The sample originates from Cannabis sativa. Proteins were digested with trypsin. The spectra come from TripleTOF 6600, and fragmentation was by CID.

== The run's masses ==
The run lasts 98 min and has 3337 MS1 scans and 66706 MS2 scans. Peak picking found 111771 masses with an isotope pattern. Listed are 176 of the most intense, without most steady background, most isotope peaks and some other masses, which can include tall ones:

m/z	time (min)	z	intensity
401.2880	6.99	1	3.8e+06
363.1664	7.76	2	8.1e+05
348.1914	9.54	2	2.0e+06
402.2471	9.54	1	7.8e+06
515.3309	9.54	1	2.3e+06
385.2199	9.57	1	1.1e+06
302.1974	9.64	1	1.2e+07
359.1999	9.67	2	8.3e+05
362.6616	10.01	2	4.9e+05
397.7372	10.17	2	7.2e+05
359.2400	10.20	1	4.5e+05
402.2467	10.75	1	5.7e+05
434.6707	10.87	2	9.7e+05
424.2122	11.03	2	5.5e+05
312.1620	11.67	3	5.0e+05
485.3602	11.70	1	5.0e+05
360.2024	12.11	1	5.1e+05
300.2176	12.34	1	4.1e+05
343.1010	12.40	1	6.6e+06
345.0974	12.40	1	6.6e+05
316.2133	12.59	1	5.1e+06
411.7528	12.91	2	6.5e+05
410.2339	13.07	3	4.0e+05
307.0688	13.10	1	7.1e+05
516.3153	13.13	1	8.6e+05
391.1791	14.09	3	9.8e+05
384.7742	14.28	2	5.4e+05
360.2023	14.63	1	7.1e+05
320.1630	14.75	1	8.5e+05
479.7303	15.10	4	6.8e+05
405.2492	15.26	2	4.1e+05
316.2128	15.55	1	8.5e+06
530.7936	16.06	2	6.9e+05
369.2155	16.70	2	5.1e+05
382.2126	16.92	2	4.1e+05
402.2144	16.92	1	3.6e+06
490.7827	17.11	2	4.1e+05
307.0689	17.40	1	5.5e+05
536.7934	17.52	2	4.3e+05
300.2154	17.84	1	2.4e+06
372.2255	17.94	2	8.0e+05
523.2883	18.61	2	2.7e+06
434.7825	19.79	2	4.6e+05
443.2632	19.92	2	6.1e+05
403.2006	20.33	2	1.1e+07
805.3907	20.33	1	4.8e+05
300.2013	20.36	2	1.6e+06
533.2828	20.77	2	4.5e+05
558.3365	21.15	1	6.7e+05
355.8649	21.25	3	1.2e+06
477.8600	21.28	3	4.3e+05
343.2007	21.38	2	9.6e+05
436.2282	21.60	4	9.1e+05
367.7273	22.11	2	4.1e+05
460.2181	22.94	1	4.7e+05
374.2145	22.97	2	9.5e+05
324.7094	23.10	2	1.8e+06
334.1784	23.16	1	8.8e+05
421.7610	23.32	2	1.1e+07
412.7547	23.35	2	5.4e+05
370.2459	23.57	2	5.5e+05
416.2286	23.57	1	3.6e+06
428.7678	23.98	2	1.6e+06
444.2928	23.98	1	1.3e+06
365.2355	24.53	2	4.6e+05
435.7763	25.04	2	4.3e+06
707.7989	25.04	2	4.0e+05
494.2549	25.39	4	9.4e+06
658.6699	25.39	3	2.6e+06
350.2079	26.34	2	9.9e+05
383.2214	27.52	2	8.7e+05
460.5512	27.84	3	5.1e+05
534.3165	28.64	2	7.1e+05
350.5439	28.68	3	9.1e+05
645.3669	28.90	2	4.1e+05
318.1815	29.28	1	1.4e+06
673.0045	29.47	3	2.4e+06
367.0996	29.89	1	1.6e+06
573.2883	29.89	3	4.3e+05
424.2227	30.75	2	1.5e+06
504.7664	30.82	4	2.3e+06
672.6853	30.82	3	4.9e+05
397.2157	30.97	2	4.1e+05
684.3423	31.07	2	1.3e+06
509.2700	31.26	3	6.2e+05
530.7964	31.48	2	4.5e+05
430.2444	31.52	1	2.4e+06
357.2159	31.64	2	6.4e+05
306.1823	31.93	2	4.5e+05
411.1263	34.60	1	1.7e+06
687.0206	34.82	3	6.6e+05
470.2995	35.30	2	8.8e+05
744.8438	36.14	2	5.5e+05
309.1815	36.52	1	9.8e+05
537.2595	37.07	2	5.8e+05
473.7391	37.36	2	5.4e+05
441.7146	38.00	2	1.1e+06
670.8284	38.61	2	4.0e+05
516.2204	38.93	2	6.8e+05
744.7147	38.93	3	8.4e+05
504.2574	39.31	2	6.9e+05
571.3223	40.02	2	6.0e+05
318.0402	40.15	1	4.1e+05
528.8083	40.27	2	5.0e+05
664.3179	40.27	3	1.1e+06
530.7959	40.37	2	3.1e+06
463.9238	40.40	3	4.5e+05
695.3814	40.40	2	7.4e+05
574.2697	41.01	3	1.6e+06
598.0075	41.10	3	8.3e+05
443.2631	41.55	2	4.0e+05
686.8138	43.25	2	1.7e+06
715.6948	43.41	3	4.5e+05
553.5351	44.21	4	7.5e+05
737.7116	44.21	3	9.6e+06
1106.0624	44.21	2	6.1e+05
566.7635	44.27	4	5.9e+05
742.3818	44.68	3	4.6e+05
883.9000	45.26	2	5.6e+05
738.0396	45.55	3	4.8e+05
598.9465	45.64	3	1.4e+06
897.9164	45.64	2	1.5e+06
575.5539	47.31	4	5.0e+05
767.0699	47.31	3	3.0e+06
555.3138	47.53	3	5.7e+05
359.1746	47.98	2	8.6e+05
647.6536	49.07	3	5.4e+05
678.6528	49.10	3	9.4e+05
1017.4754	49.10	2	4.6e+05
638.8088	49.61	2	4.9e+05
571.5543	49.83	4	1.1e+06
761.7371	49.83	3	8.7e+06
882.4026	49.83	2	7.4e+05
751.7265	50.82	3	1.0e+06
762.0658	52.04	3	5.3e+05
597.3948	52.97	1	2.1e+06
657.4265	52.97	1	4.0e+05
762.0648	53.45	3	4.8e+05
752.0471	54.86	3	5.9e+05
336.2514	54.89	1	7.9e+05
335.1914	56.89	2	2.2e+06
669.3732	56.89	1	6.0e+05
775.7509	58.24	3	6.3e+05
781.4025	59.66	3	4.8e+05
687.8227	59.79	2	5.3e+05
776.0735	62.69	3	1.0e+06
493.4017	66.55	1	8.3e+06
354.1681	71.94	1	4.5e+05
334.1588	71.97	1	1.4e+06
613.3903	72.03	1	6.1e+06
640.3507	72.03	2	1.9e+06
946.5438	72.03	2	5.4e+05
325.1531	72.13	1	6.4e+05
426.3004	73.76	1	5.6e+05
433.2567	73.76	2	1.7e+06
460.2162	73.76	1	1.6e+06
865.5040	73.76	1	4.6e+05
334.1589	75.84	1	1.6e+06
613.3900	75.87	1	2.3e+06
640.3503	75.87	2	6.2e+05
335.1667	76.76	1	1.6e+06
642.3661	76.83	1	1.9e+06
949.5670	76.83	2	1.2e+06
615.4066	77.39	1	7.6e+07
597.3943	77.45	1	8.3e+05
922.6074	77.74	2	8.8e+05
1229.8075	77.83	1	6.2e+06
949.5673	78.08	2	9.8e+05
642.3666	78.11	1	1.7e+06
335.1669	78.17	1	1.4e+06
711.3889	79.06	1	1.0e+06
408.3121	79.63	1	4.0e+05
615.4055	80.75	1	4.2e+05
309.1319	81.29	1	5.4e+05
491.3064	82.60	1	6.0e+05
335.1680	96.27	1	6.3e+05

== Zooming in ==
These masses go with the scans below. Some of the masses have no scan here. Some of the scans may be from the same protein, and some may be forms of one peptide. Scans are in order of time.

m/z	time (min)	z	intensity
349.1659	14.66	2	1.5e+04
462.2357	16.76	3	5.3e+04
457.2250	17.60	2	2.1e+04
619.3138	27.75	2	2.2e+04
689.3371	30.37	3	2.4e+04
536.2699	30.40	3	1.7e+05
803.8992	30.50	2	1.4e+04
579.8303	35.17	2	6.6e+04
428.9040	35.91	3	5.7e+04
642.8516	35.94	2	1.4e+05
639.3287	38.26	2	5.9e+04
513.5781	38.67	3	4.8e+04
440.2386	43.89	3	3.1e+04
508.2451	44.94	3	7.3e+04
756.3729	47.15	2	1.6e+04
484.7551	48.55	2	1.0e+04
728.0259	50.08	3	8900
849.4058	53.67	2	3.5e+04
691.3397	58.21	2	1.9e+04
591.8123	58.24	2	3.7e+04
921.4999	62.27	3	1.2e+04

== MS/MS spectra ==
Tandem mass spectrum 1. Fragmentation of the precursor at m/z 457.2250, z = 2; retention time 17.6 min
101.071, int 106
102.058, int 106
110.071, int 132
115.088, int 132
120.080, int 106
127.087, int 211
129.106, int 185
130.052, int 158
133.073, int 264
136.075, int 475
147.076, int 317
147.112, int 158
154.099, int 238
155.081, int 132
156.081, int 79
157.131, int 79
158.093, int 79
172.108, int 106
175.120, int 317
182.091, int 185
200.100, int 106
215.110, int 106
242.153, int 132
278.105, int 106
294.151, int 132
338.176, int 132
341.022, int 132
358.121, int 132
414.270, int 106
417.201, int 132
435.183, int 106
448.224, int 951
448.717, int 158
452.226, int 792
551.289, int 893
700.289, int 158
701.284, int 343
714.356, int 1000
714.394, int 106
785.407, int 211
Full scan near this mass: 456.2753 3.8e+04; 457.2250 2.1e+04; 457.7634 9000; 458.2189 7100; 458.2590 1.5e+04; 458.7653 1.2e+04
Fragment ions:
175.120  y1
338.176  y2
452.226  y3
551.289  y4
714.356  y5
785.407  y6
200.100  b2
158.093  y1-NH3
182.091  b2-H2O
101.071  a1
172.108  a2
448.224  precursor-H2O²⁺
448.717  precursor-NH3²⁺
136.075  imm(Y)
Sequences that fit: {"QAYVNYR": "90%"}

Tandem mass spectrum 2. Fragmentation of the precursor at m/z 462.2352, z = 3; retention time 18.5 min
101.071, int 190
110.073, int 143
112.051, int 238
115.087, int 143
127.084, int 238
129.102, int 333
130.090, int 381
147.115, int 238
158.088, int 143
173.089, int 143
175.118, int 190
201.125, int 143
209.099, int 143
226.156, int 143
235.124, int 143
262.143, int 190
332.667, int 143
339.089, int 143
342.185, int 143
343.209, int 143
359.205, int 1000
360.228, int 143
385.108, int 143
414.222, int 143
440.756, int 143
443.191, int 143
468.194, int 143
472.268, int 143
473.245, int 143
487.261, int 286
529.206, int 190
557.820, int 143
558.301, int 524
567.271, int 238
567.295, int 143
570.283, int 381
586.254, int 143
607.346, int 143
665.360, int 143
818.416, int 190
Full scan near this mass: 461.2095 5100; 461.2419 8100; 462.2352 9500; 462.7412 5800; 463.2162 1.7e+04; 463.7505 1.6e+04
Fragment ions:
175.118  y1
359.205  y3
487.261  y4
558.301  y5
818.416  y7
468.194  b5
567.271  b6
332.667  b7²⁺
101.071  a2
110.073  imm(H)
Sequences that fit: {"GAAHMVPYAQPSR": "99%"}

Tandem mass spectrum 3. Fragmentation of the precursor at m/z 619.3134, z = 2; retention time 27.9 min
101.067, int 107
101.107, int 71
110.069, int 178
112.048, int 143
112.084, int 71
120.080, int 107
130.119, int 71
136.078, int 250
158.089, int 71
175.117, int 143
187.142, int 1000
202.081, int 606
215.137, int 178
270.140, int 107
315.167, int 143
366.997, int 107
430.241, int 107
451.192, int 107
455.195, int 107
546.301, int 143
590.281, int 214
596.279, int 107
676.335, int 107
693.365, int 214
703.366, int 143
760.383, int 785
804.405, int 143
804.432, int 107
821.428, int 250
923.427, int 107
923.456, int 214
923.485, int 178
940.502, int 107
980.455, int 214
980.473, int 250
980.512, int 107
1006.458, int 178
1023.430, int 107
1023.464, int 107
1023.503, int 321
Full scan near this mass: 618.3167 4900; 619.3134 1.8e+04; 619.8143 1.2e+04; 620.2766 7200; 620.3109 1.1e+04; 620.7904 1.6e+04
Fragment ions:
175.117  y1
590.281  y5
703.366  y6
760.383  y7
923.456  y8
202.081  b2
315.167  b3
158.089  y1-NH3
112.084  imm(R-NH3)
136.078  imm(Y)
Sequences that fit: {"SNLYGLGEQTR": "99%"}

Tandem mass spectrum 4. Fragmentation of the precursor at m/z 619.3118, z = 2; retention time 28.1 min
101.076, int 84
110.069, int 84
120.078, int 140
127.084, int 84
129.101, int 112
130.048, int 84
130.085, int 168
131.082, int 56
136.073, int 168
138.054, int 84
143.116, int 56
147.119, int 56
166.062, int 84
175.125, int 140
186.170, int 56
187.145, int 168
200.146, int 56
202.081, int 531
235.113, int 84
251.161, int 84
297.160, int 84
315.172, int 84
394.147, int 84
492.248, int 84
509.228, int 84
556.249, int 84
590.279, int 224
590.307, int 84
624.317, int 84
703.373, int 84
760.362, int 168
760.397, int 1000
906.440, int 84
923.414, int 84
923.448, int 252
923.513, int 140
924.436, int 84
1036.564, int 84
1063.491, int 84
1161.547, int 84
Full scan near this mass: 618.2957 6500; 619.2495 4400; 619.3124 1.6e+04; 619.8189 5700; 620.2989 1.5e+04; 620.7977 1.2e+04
Same precursor as scan 3 and at about the same time. Recurring here: scan 3's b2, b3, y5, y6, y7 and y8.
Fragment ions:
590.279  y5
703.373  y6
760.397  y7
923.448  y8
202.081  b2
315.172  b3
1063.491  b10
906.440  y8-NH3
297.160  b3-H2O
136.073  imm(Y)
Sequences that fit: {"SNLYGLGEQTR": "99%"}

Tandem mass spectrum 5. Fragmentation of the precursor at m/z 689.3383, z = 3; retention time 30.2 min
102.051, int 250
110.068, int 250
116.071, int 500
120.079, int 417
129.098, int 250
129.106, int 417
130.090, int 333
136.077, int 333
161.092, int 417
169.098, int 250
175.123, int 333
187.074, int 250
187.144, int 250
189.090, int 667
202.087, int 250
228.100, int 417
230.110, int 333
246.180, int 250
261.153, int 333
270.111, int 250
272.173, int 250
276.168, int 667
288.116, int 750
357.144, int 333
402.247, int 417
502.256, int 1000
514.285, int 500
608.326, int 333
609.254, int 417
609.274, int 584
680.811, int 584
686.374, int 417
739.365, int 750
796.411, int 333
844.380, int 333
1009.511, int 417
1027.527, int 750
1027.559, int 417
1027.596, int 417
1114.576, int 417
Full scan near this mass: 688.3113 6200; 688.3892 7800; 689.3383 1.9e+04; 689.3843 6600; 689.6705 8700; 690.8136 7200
Fragment ions:
175.123  y1
276.168  y2
502.256  y4
1027.559  y9
514.285  y9²⁺
1114.576  y10
608.326  y11²⁺
739.365  y13²⁺
189.090  b2
228.100  b3-H2O
357.144  b4-H2O
161.092  a2
120.079  imm(F)
Sequences that fit: {"STGETIFDTSPVNSKPETR": "90%"}

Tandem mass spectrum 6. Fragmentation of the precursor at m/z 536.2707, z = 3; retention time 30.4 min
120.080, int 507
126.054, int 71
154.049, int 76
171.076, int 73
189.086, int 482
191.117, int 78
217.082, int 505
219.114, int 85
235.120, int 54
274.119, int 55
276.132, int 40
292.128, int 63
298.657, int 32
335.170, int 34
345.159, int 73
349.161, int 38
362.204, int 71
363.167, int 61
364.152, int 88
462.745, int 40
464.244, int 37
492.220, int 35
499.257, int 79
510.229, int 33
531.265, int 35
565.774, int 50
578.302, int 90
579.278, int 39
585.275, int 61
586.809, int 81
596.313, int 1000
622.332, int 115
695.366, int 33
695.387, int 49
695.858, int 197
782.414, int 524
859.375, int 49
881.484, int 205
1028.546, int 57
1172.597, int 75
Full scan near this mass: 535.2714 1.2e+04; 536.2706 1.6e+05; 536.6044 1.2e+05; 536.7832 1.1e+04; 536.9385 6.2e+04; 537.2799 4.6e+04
Fragment ions:
362.204  y3
499.257  y4
596.313  y5
298.657  y5²⁺
695.387  y6
782.414  y7
881.484  y8
1028.546  y9
1172.597  y11
586.809  y11²⁺
622.332  y12²⁺
695.858  y13²⁺
464.244  y13³⁺
217.082  b2
364.152  b3
578.302  y5-H2O
579.278  y5-NH3
189.086  a2
191.117  int FA-CO
219.114  int FA
235.120  int PH
274.119  int GSF-H2O
276.132  int FAG
292.128  int GSF
349.161  int PHN
363.167  int FAGS
120.080  imm(F)
Sequences that fit: {"SEFAGSFVSVPHNTK": "99%"}

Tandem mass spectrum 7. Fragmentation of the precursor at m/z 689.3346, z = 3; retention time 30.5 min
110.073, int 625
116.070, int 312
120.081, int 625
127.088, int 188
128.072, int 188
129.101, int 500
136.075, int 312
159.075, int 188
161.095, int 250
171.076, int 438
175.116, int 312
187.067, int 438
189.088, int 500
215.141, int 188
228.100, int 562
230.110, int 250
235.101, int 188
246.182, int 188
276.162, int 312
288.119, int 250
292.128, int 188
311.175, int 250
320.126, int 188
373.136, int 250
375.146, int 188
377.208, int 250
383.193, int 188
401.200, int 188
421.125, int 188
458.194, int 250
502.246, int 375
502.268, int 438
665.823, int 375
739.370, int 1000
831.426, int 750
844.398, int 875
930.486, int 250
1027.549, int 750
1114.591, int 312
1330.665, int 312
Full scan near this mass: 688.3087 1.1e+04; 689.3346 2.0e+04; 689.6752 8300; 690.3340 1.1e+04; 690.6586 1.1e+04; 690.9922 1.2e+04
The same precursor as scan 5 and at about the same time. Shared peaks include that scan's b2, y2, y4, y9, y10 and y13²⁺.
Fragment ions:
175.116  y1
276.162  y2
502.268  y4
831.426  y7
930.486  y8
1027.549  y9
1114.591  y10
1330.665  y12
665.823  y12²⁺
739.370  y13²⁺
189.088  b2
375.146  b4
171.076  b2-H2O
228.100  b3-H2O
458.194  b5-H2O
161.095  a2
159.075  int TG
288.119  int TGE
401.200  int GETI
120.081  imm(F)
Sequences that fit: {"STGETIFDTSPVNSKPETR": "90%"}

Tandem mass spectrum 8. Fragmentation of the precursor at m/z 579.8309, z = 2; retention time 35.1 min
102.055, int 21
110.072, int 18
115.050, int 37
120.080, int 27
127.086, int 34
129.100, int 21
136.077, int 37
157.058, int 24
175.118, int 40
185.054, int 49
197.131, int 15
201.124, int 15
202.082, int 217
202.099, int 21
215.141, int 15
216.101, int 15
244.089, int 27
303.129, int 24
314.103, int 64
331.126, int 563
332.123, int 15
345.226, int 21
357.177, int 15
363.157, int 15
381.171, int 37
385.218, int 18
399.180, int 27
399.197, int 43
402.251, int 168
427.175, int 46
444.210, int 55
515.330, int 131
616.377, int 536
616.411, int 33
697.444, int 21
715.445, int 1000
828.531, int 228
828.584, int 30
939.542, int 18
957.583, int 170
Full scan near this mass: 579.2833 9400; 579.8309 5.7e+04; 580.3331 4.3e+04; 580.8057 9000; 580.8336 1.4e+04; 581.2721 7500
Fragment ions:
175.118  y1
345.226  y3
402.251  y4
515.330  y5
616.377  y6
715.445  y7
828.531  y8
957.583  y9
202.082  b2
331.126  b3
444.210  b4
385.218  y4-NH3
697.444  y7-H2O
185.054  b2-NH3
303.129  a3
115.050  int GG
197.131  int TI-H2O
201.124  int VT
215.141  int TI
357.177  int NEI
102.055  imm(E)
Sequences that fit: {"SNEIVTIGGIR": "99%"}

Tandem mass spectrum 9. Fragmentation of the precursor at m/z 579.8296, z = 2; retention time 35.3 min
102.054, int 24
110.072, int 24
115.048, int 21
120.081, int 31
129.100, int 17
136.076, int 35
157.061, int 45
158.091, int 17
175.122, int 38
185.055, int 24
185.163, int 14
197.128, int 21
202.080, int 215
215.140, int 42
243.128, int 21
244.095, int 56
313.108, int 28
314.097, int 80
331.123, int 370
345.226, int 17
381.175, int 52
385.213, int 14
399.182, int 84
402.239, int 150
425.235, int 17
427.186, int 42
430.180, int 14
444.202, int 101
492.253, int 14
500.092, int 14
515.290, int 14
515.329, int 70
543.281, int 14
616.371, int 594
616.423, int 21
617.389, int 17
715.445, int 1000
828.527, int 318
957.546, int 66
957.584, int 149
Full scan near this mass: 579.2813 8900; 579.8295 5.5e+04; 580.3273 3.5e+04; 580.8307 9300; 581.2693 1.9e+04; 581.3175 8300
The same precursor as scan 8 and at about the same time. Shared peaks include that scan's b4, y1, y3, y5, y6, y7, y8 and y9.
Fragment ions:
175.122  y1
345.226  y3
402.239  y4
515.329  y5
616.371  y6
715.445  y7
828.527  y8
957.584  y9
202.080  b2
331.123  b3
444.202  b4
543.281  b5
158.091  y1-NH3
385.213  y4-NH3
185.055  b2-NH3
314.097  b3-NH3
427.186  b4-NH3
115.048  int GG
197.128  int TI-H2O
215.140  int TI
102.054  imm(E)
Sequences that fit: {"SNEIVTIGGIR": "99%"}

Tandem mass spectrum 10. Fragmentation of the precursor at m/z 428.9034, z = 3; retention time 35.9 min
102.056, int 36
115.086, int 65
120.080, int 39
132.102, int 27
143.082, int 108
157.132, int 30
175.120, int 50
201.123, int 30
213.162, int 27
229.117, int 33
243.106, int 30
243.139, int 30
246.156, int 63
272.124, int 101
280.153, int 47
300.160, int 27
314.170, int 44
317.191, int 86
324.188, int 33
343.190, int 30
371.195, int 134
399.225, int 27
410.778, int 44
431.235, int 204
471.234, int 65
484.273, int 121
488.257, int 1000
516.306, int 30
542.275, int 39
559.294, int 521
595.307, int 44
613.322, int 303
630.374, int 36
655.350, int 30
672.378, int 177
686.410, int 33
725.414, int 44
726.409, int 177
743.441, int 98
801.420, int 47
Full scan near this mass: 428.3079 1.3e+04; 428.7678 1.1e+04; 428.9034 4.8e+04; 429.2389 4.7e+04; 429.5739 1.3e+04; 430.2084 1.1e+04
Fragment ions:
175.120  y1
431.235  y3
488.257  y4
559.294  y5
280.153  y5²⁺
672.378  y6
213.162  b2
613.322  b5
726.409  b6
471.234  y4-NH3
542.275  y5-NH3
655.350  y6-NH3
201.123  int DL-CO
229.117  int DL
399.225  int VDLA
Sequences that fit: {"VIWVDLAGQQR": "85%"}

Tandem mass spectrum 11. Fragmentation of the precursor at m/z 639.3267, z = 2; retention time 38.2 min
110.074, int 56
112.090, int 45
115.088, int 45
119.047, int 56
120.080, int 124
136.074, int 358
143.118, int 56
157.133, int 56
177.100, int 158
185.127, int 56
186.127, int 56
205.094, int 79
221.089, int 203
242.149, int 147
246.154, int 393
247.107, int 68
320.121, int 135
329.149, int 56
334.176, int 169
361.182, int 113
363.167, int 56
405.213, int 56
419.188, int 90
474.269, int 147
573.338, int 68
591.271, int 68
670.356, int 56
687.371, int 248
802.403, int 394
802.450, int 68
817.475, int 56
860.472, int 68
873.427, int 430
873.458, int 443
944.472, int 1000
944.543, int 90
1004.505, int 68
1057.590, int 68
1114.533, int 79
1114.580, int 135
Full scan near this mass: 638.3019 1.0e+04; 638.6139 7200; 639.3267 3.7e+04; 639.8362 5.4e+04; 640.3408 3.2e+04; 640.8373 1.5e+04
Fragment ions:
246.154  y2
361.182  y3
474.269  y4
573.338  y5
687.371  y6
802.403  y7
873.458  y8
944.472  y9
1114.580  y11
221.089  b2
334.176  b3
405.213  b4
591.271  b6
670.356  y6-NH3
157.133  int LA-CO
185.127  int LA
242.149  int GLA
136.074  imm(Y)
Sequences that fit: {"YGLAADNVLDAR": "99%"}

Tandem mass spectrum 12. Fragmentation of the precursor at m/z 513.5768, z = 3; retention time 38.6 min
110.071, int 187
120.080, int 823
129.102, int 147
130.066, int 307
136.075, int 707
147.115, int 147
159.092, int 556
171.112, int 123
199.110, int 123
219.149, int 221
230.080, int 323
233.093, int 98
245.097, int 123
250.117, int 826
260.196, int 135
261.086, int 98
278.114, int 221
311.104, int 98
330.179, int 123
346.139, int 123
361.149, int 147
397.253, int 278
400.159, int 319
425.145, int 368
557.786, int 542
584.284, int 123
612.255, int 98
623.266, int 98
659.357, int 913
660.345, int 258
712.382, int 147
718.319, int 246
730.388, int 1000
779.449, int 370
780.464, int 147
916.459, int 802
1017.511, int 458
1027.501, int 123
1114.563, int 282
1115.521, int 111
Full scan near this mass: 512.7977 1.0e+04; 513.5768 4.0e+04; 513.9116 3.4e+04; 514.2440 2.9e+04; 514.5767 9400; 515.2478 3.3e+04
Fragment ions:
147.115  y1
260.196  y2
397.253  y3
659.357  y5
330.179  y5²⁺
730.388  y6
916.459  y7
1017.511  y8
1114.563  y9
557.786  y9²⁺
278.114  b2
425.145  b3
129.102  y1-H2O
712.382  y6-H2O
261.086  b2-NH3
361.149  b3-CH4SO
250.117  a2
311.104  int YM(+15.99)
346.139  int M(+15.99)PT
400.159  int FDH
718.319  int PTWAFD
110.071  imm(H)
120.080  imm(F)
136.075  imm(Y)
159.092  imm(W)
Sequences that fit: {"NYM(+15.99)PTWAFDHIK": "99%"}

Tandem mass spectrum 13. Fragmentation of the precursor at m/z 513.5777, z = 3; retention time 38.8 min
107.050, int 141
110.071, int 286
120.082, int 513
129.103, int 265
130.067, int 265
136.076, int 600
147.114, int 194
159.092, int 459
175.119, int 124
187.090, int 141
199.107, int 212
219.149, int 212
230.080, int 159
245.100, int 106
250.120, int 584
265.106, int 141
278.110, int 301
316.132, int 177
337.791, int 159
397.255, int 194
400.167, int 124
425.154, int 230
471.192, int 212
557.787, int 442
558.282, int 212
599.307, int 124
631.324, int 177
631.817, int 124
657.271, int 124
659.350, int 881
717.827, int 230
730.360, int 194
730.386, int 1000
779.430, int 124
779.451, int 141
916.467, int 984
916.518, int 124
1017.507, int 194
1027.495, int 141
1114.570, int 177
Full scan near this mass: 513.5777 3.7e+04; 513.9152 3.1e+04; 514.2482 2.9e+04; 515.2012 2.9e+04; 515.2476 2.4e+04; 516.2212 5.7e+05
The same precursor as scan 12 and at about the same time. Recurring here: scan 12's y1, y3, y5, y6, y7, y8, y9 and y9²⁺.
Fragment ions:
147.114  y1
397.255  y3
659.350  y5
730.386  y6
916.467  y7
1017.507  y8
1114.570  y9
557.787  y9²⁺
278.110  b2
425.154  b3
129.103  y1-H2O
250.120  a2
199.107  int PT
110.071  imm(H)
120.082  imm(F)
136.076  imm(Y)
159.092  imm(W)
Sequences that fit: {"NYM(+15.99)PTWAFDHIK": "99%"}

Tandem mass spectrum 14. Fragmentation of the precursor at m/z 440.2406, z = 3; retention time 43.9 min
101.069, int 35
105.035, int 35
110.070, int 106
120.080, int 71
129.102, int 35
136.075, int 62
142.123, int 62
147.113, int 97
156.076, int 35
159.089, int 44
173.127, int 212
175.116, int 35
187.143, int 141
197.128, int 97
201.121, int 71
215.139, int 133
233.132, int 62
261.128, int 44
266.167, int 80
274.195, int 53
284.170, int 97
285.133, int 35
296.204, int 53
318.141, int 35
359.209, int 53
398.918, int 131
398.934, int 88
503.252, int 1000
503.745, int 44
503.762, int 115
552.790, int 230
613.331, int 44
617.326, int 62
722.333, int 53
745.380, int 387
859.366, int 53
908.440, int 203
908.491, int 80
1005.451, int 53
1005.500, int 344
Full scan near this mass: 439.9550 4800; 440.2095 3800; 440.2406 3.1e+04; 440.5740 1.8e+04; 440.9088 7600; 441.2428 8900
Fragment ions:
147.113  y1
284.170  y2
617.326  y4
745.380  y6
908.440  y7
1005.500  y8
503.252  y8²⁺
552.790  y9²⁺
215.139  b2
129.102  y1-H2O
197.128  b2-H2O
613.331  b6-H2O
187.143  a2
285.133  int FH
722.333  int PYGAWF
110.070  imm(H)
120.080  imm(F)
136.075  imm(Y)
Sequences that fit: {"ITVPYGAWFHK": "99%"}

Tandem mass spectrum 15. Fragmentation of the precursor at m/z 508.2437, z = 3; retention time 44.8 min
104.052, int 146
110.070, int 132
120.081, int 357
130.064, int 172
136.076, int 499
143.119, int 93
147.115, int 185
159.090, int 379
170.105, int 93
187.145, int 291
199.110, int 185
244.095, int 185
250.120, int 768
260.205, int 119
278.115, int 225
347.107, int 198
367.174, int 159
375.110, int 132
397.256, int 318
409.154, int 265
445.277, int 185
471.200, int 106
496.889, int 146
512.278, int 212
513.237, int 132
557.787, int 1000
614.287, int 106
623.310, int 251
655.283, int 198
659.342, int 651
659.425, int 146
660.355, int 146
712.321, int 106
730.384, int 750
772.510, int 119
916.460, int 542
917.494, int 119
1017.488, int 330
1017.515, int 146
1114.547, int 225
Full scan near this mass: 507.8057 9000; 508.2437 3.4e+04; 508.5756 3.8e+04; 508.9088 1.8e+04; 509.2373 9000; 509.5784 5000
Compared with scan 12, this peptide measures about 16.00 Da lighter. Shared peaks include scan 12's y1, y3, y5, y6, y7, y8, y9 and y9²⁺. Moved by the same mass: that scan's b3 to 409.154.
Fragment ions:
147.115  y1
397.256  y3
512.278  y4
659.342  y5
730.384  y6
916.460  y7
1017.515  y8
1114.547  y9
557.787  y9²⁺
623.310  y10²⁺
278.115  b2
409.154  b3
250.120  a2
199.110  int PT
471.200  int AFDH
104.052  imm(M)
110.070  imm(H)
120.081  imm(F)
136.076  imm(Y)
159.090  imm(W)
Sequences that fit: {"NYMPTWAFDHIK": "99%"}

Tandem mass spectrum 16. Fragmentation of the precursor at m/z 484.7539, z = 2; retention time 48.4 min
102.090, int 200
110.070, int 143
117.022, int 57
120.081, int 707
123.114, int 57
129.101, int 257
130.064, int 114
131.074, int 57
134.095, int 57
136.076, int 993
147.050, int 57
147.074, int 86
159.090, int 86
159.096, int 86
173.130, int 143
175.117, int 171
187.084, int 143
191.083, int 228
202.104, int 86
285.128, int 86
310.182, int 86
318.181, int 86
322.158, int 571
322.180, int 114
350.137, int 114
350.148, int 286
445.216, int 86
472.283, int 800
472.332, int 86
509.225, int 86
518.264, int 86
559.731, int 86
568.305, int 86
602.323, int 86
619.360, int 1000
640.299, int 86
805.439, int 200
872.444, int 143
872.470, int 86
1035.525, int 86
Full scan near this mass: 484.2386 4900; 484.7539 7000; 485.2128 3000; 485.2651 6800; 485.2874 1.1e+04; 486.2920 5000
Fragment ions:
175.117  y1
472.283  y4
619.360  y5
310.182  y5²⁺
805.439  y6
350.148  b2
602.323  y5-NH3
322.158  a2
120.081  imm(F)
136.076  imm(Y)
159.090  imm(W)
Sequences that fit: {"YWFPLSR": "90%"}

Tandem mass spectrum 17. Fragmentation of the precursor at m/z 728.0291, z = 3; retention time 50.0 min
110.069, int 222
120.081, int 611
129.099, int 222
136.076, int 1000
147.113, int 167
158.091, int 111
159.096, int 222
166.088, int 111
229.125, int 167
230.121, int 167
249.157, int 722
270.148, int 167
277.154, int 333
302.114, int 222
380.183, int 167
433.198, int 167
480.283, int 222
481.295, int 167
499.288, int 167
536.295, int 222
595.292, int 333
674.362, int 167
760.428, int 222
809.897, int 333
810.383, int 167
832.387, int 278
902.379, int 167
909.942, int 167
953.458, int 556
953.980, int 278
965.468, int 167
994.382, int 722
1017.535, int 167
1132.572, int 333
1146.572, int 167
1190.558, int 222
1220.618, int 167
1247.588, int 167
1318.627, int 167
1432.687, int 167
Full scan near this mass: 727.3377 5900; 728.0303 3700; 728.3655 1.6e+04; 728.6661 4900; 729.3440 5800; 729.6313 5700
Fragment ions:
147.113  y1
760.428  y7
1017.535  y9
1132.572  y10
1247.588  y11
1318.627  y12
1432.687  y13
909.942  y16²⁺
953.458  y17²⁺
277.154  b2
249.157  a2
302.114  int DW
136.076  imm(Y)
Sequences that fit: {"IYSSLWNADDWATRGGLEK": "99%"}

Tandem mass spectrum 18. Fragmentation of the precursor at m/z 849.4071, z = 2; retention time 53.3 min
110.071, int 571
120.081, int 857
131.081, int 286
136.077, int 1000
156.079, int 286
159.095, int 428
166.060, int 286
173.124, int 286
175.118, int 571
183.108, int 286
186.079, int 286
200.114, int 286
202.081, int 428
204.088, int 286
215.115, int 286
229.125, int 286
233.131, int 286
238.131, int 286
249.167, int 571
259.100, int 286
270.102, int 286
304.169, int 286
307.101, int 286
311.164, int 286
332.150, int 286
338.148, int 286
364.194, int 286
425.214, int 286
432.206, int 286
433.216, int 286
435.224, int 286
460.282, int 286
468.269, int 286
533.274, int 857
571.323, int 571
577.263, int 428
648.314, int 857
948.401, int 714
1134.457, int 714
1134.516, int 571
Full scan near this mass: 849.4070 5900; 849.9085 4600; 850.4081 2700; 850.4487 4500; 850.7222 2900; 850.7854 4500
Against scan 17, the neutral mass is about 484.27 Da lighter. Moved by the same mass: scan 17's y9 to 533.274 (y4 here), y10 to 648.314 (y5 here), y13 to 948.401 (y8 here).
Fragment ions:
175.118  y1
533.274  y4
648.314  y5
948.401  y8
1134.516  y9
364.194  b3
433.216  b4-H2O
136.077  imm(Y)
Sequences that fit: {"IYSSLWNADDWATR": "90%"}

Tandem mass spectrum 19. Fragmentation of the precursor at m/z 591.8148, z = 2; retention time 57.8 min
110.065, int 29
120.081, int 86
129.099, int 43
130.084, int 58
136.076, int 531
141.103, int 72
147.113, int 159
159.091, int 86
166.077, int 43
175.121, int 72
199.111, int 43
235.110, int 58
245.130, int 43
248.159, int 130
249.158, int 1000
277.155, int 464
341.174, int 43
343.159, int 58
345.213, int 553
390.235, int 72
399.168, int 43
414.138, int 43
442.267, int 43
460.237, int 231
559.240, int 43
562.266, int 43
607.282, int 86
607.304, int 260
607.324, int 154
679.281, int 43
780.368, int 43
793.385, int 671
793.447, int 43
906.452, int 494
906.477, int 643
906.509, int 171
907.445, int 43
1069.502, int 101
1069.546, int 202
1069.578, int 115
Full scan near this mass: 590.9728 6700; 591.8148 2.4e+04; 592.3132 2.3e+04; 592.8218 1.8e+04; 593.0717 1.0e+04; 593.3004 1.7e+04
Fragment ions:
147.113  y1
248.159  y2
345.213  y3
460.237  y4
607.304  y5
793.385  y6
906.477  y7
1069.546  y8
277.155  b2
390.235  b3
130.084  y1-NH3
249.158  a2
562.266  int LWFD
120.081  imm(F)
136.076  imm(Y)
159.091  imm(W)
Sequences that fit: {"IYLWFDPTK": "99%"}

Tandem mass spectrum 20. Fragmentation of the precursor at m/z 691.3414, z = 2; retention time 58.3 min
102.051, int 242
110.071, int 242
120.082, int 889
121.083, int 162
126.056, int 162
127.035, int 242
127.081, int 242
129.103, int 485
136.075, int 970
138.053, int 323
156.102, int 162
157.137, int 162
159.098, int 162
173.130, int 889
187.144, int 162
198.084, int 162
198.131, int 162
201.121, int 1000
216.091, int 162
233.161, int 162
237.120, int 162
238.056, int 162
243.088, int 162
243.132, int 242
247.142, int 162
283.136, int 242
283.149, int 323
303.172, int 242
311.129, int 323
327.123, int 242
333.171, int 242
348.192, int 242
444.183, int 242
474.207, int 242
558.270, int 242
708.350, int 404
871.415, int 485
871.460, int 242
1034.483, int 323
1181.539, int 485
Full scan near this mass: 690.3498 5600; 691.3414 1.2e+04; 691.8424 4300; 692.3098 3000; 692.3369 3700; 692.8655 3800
Fragment ions:
333.171  y3
708.350  y6
871.415  y7
1034.483  y8
1181.539  y9
201.121  b2
348.192  b3
173.130  a2
247.142  int FV
120.082  imm(F)
136.075  imm(Y)
Sequences that fit: {"SLFYYFVEADK": "99%"}

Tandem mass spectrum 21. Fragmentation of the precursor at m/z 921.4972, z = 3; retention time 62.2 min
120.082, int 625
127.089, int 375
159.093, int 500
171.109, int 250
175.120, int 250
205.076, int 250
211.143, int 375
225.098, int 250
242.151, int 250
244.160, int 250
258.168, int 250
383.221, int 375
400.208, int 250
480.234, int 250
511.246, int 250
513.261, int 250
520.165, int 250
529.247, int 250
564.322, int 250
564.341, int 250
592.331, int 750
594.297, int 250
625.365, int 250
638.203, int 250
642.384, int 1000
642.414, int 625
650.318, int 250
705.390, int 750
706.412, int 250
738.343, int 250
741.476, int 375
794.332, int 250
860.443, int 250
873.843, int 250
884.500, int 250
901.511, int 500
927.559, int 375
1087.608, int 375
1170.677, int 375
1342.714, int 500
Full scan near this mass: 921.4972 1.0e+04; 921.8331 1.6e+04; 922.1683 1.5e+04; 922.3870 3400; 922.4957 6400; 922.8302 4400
Fragment ions:
175.120  y1
642.384  y6
741.476  y7
927.559  y9
1342.714  y13
592.331  b5
901.511  b8
1087.608  b9
625.365  y6-NH3
884.500  b8-NH3
211.143  int IP
120.082  imm(F)
159.093  imm(W)
Sequences that fit: {"IVQNHIPVWVFSGDQDSVVPLLGSR": "90%"}

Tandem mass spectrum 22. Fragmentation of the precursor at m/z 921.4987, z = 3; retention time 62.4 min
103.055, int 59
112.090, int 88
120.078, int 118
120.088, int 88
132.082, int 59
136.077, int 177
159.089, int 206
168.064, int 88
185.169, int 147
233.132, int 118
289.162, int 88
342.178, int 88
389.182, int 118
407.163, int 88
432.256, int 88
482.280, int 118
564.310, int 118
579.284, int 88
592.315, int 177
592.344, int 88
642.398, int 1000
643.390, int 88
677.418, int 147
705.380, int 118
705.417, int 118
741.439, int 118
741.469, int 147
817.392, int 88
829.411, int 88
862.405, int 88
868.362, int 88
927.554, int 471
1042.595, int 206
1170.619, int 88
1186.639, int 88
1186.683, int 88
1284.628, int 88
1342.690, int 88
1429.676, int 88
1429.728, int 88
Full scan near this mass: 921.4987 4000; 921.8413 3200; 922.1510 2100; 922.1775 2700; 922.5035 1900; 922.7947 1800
The same precursor as scan 21 and at about the same time. Recurring here: that scan's y6, y7, y9 and y13.
Fragment ions:
432.256  y4
642.398  y6
741.469  y7
927.554  y9
1042.595  y10
1342.690  y13
1429.728  y14
592.315  b5
705.417  b6
1186.683  b10
342.178  int VQN
482.280  int PVWV
120.078  imm(F)
159.089  imm(W)
Sequences that fit: {"IVQNHIPVWVFSGDQDSVVPLLGSR": "90%"}

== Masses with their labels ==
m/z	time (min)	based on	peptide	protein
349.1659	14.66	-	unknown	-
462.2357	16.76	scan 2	GAAHMVPYAQPSR	Carboxypeptidase (A0A7J6FRW9)
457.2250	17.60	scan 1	QAYVNYR	FAD-binding PCMH-type domain-containing protein (A0A7J6HSR2)
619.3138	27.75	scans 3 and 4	SNLYGLGEQTR	alpha-glucosidase (A0A7J6HZH7)
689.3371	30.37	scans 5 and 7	STGETIFDTSPVNSKPETR	alpha-glucosidase (A0A7J6HZH7)
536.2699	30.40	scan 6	SEFAGSFVSVPHNTK	Tyrosinase copper-binding domain-containing protein (A0A7J6HFJ2)
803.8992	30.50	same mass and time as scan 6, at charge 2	SEFAGSFVSVPHNTK	Tyrosinase copper-binding domain-containing protein (A0A7J6HFJ2)
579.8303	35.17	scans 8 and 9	SNEIVTIGGIR	Tyrosinase copper-binding domain-containing protein (A0A7J6HFJ2)
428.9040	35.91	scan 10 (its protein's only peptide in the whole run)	VIWVDLAGQQR	GS catalytic domain-containing protein (A0A803QGF2) (rests on one peptide)
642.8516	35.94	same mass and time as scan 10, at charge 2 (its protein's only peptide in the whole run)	VIWVDLAGQQR	GS catalytic domain-containing protein (A0A803QGF2) (rests on one peptide)
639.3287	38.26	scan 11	YGLAADNVLDAR	FAD-binding PCMH-type domain-containing protein (A0A7J6HSR2)
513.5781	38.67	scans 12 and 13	NYM(+15.99)PTWAFDHIK	Xyloglucan endotransglucosylase/hydrolase (A0A803PC13)
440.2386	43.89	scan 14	ITVPYGAWFHK	Carboxypeptidase (A0A7J6FRW9)
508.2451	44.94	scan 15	NYMPTWAFDHIK	Xyloglucan endotransglucosylase/hydrolase (A0A803PC13)
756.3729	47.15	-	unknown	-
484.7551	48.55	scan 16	YWFPLSR	PI-PLC X domain-containing protein (A0A803NLN4)
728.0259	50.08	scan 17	IYSSLWNADDWATRGGLEK	Xyloglucan endotransglucosylase/hydrolase (A0A803PC13)
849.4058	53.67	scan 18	IYSSLWNADDWATR	Xyloglucan endotransglucosylase/hydrolase (A0A803PC13)
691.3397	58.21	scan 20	SLFYYFVEADK	Carboxypeptidase (A0A7J6FRW9)
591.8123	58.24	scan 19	IYLWFDPTK	Xyloglucan endotransglucosylase/hydrolase (A0A803PC13)
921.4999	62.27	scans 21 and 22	IVQNHIPVWVFSGDQDSVVPLLGSR	Carboxypeptidase (A0A7J6FRW9)

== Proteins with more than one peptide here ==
- Scans 1 and 11: 2 peptides of FAD-binding PCMH-type domain-containing protein (G4B88_025313, A0A7J6HSR2). These scans cover residues 184-195 and 904-910 of its 969 residues.
- Scans 2, 14, 20, 21 and 22: 4 peptides of Carboxypeptidase (G4B88_011651, A0A7J6FRW9). These scans cover residues 56-66, 364-388, 402-412 and 433-445 of its 469 residues.
- Scans 3, 4, 5 and 7: 2 peptides of alpha-glucosidase (F8388_024838, A0A7J6HZH7). These scans cover residues 158-176 and 195-205 of its 894 residues.
- Scans 6, 8 and 9: 2 peptides of Tyrosinase copper-binding domain-containing protein (F8388_000488, A0A7J6HFJ2). These scans cover residues 547-561 and 597-607 of its 612 residues.
- Scans 12, 13, 15, 17, 18 and 19: 4 peptides of Xyloglucan endotransglucosylase/hydrolase (LOC115712815, A0A803PC13). These scans cover residues 36-47, 139-147 and 191-209 of its 294 residues.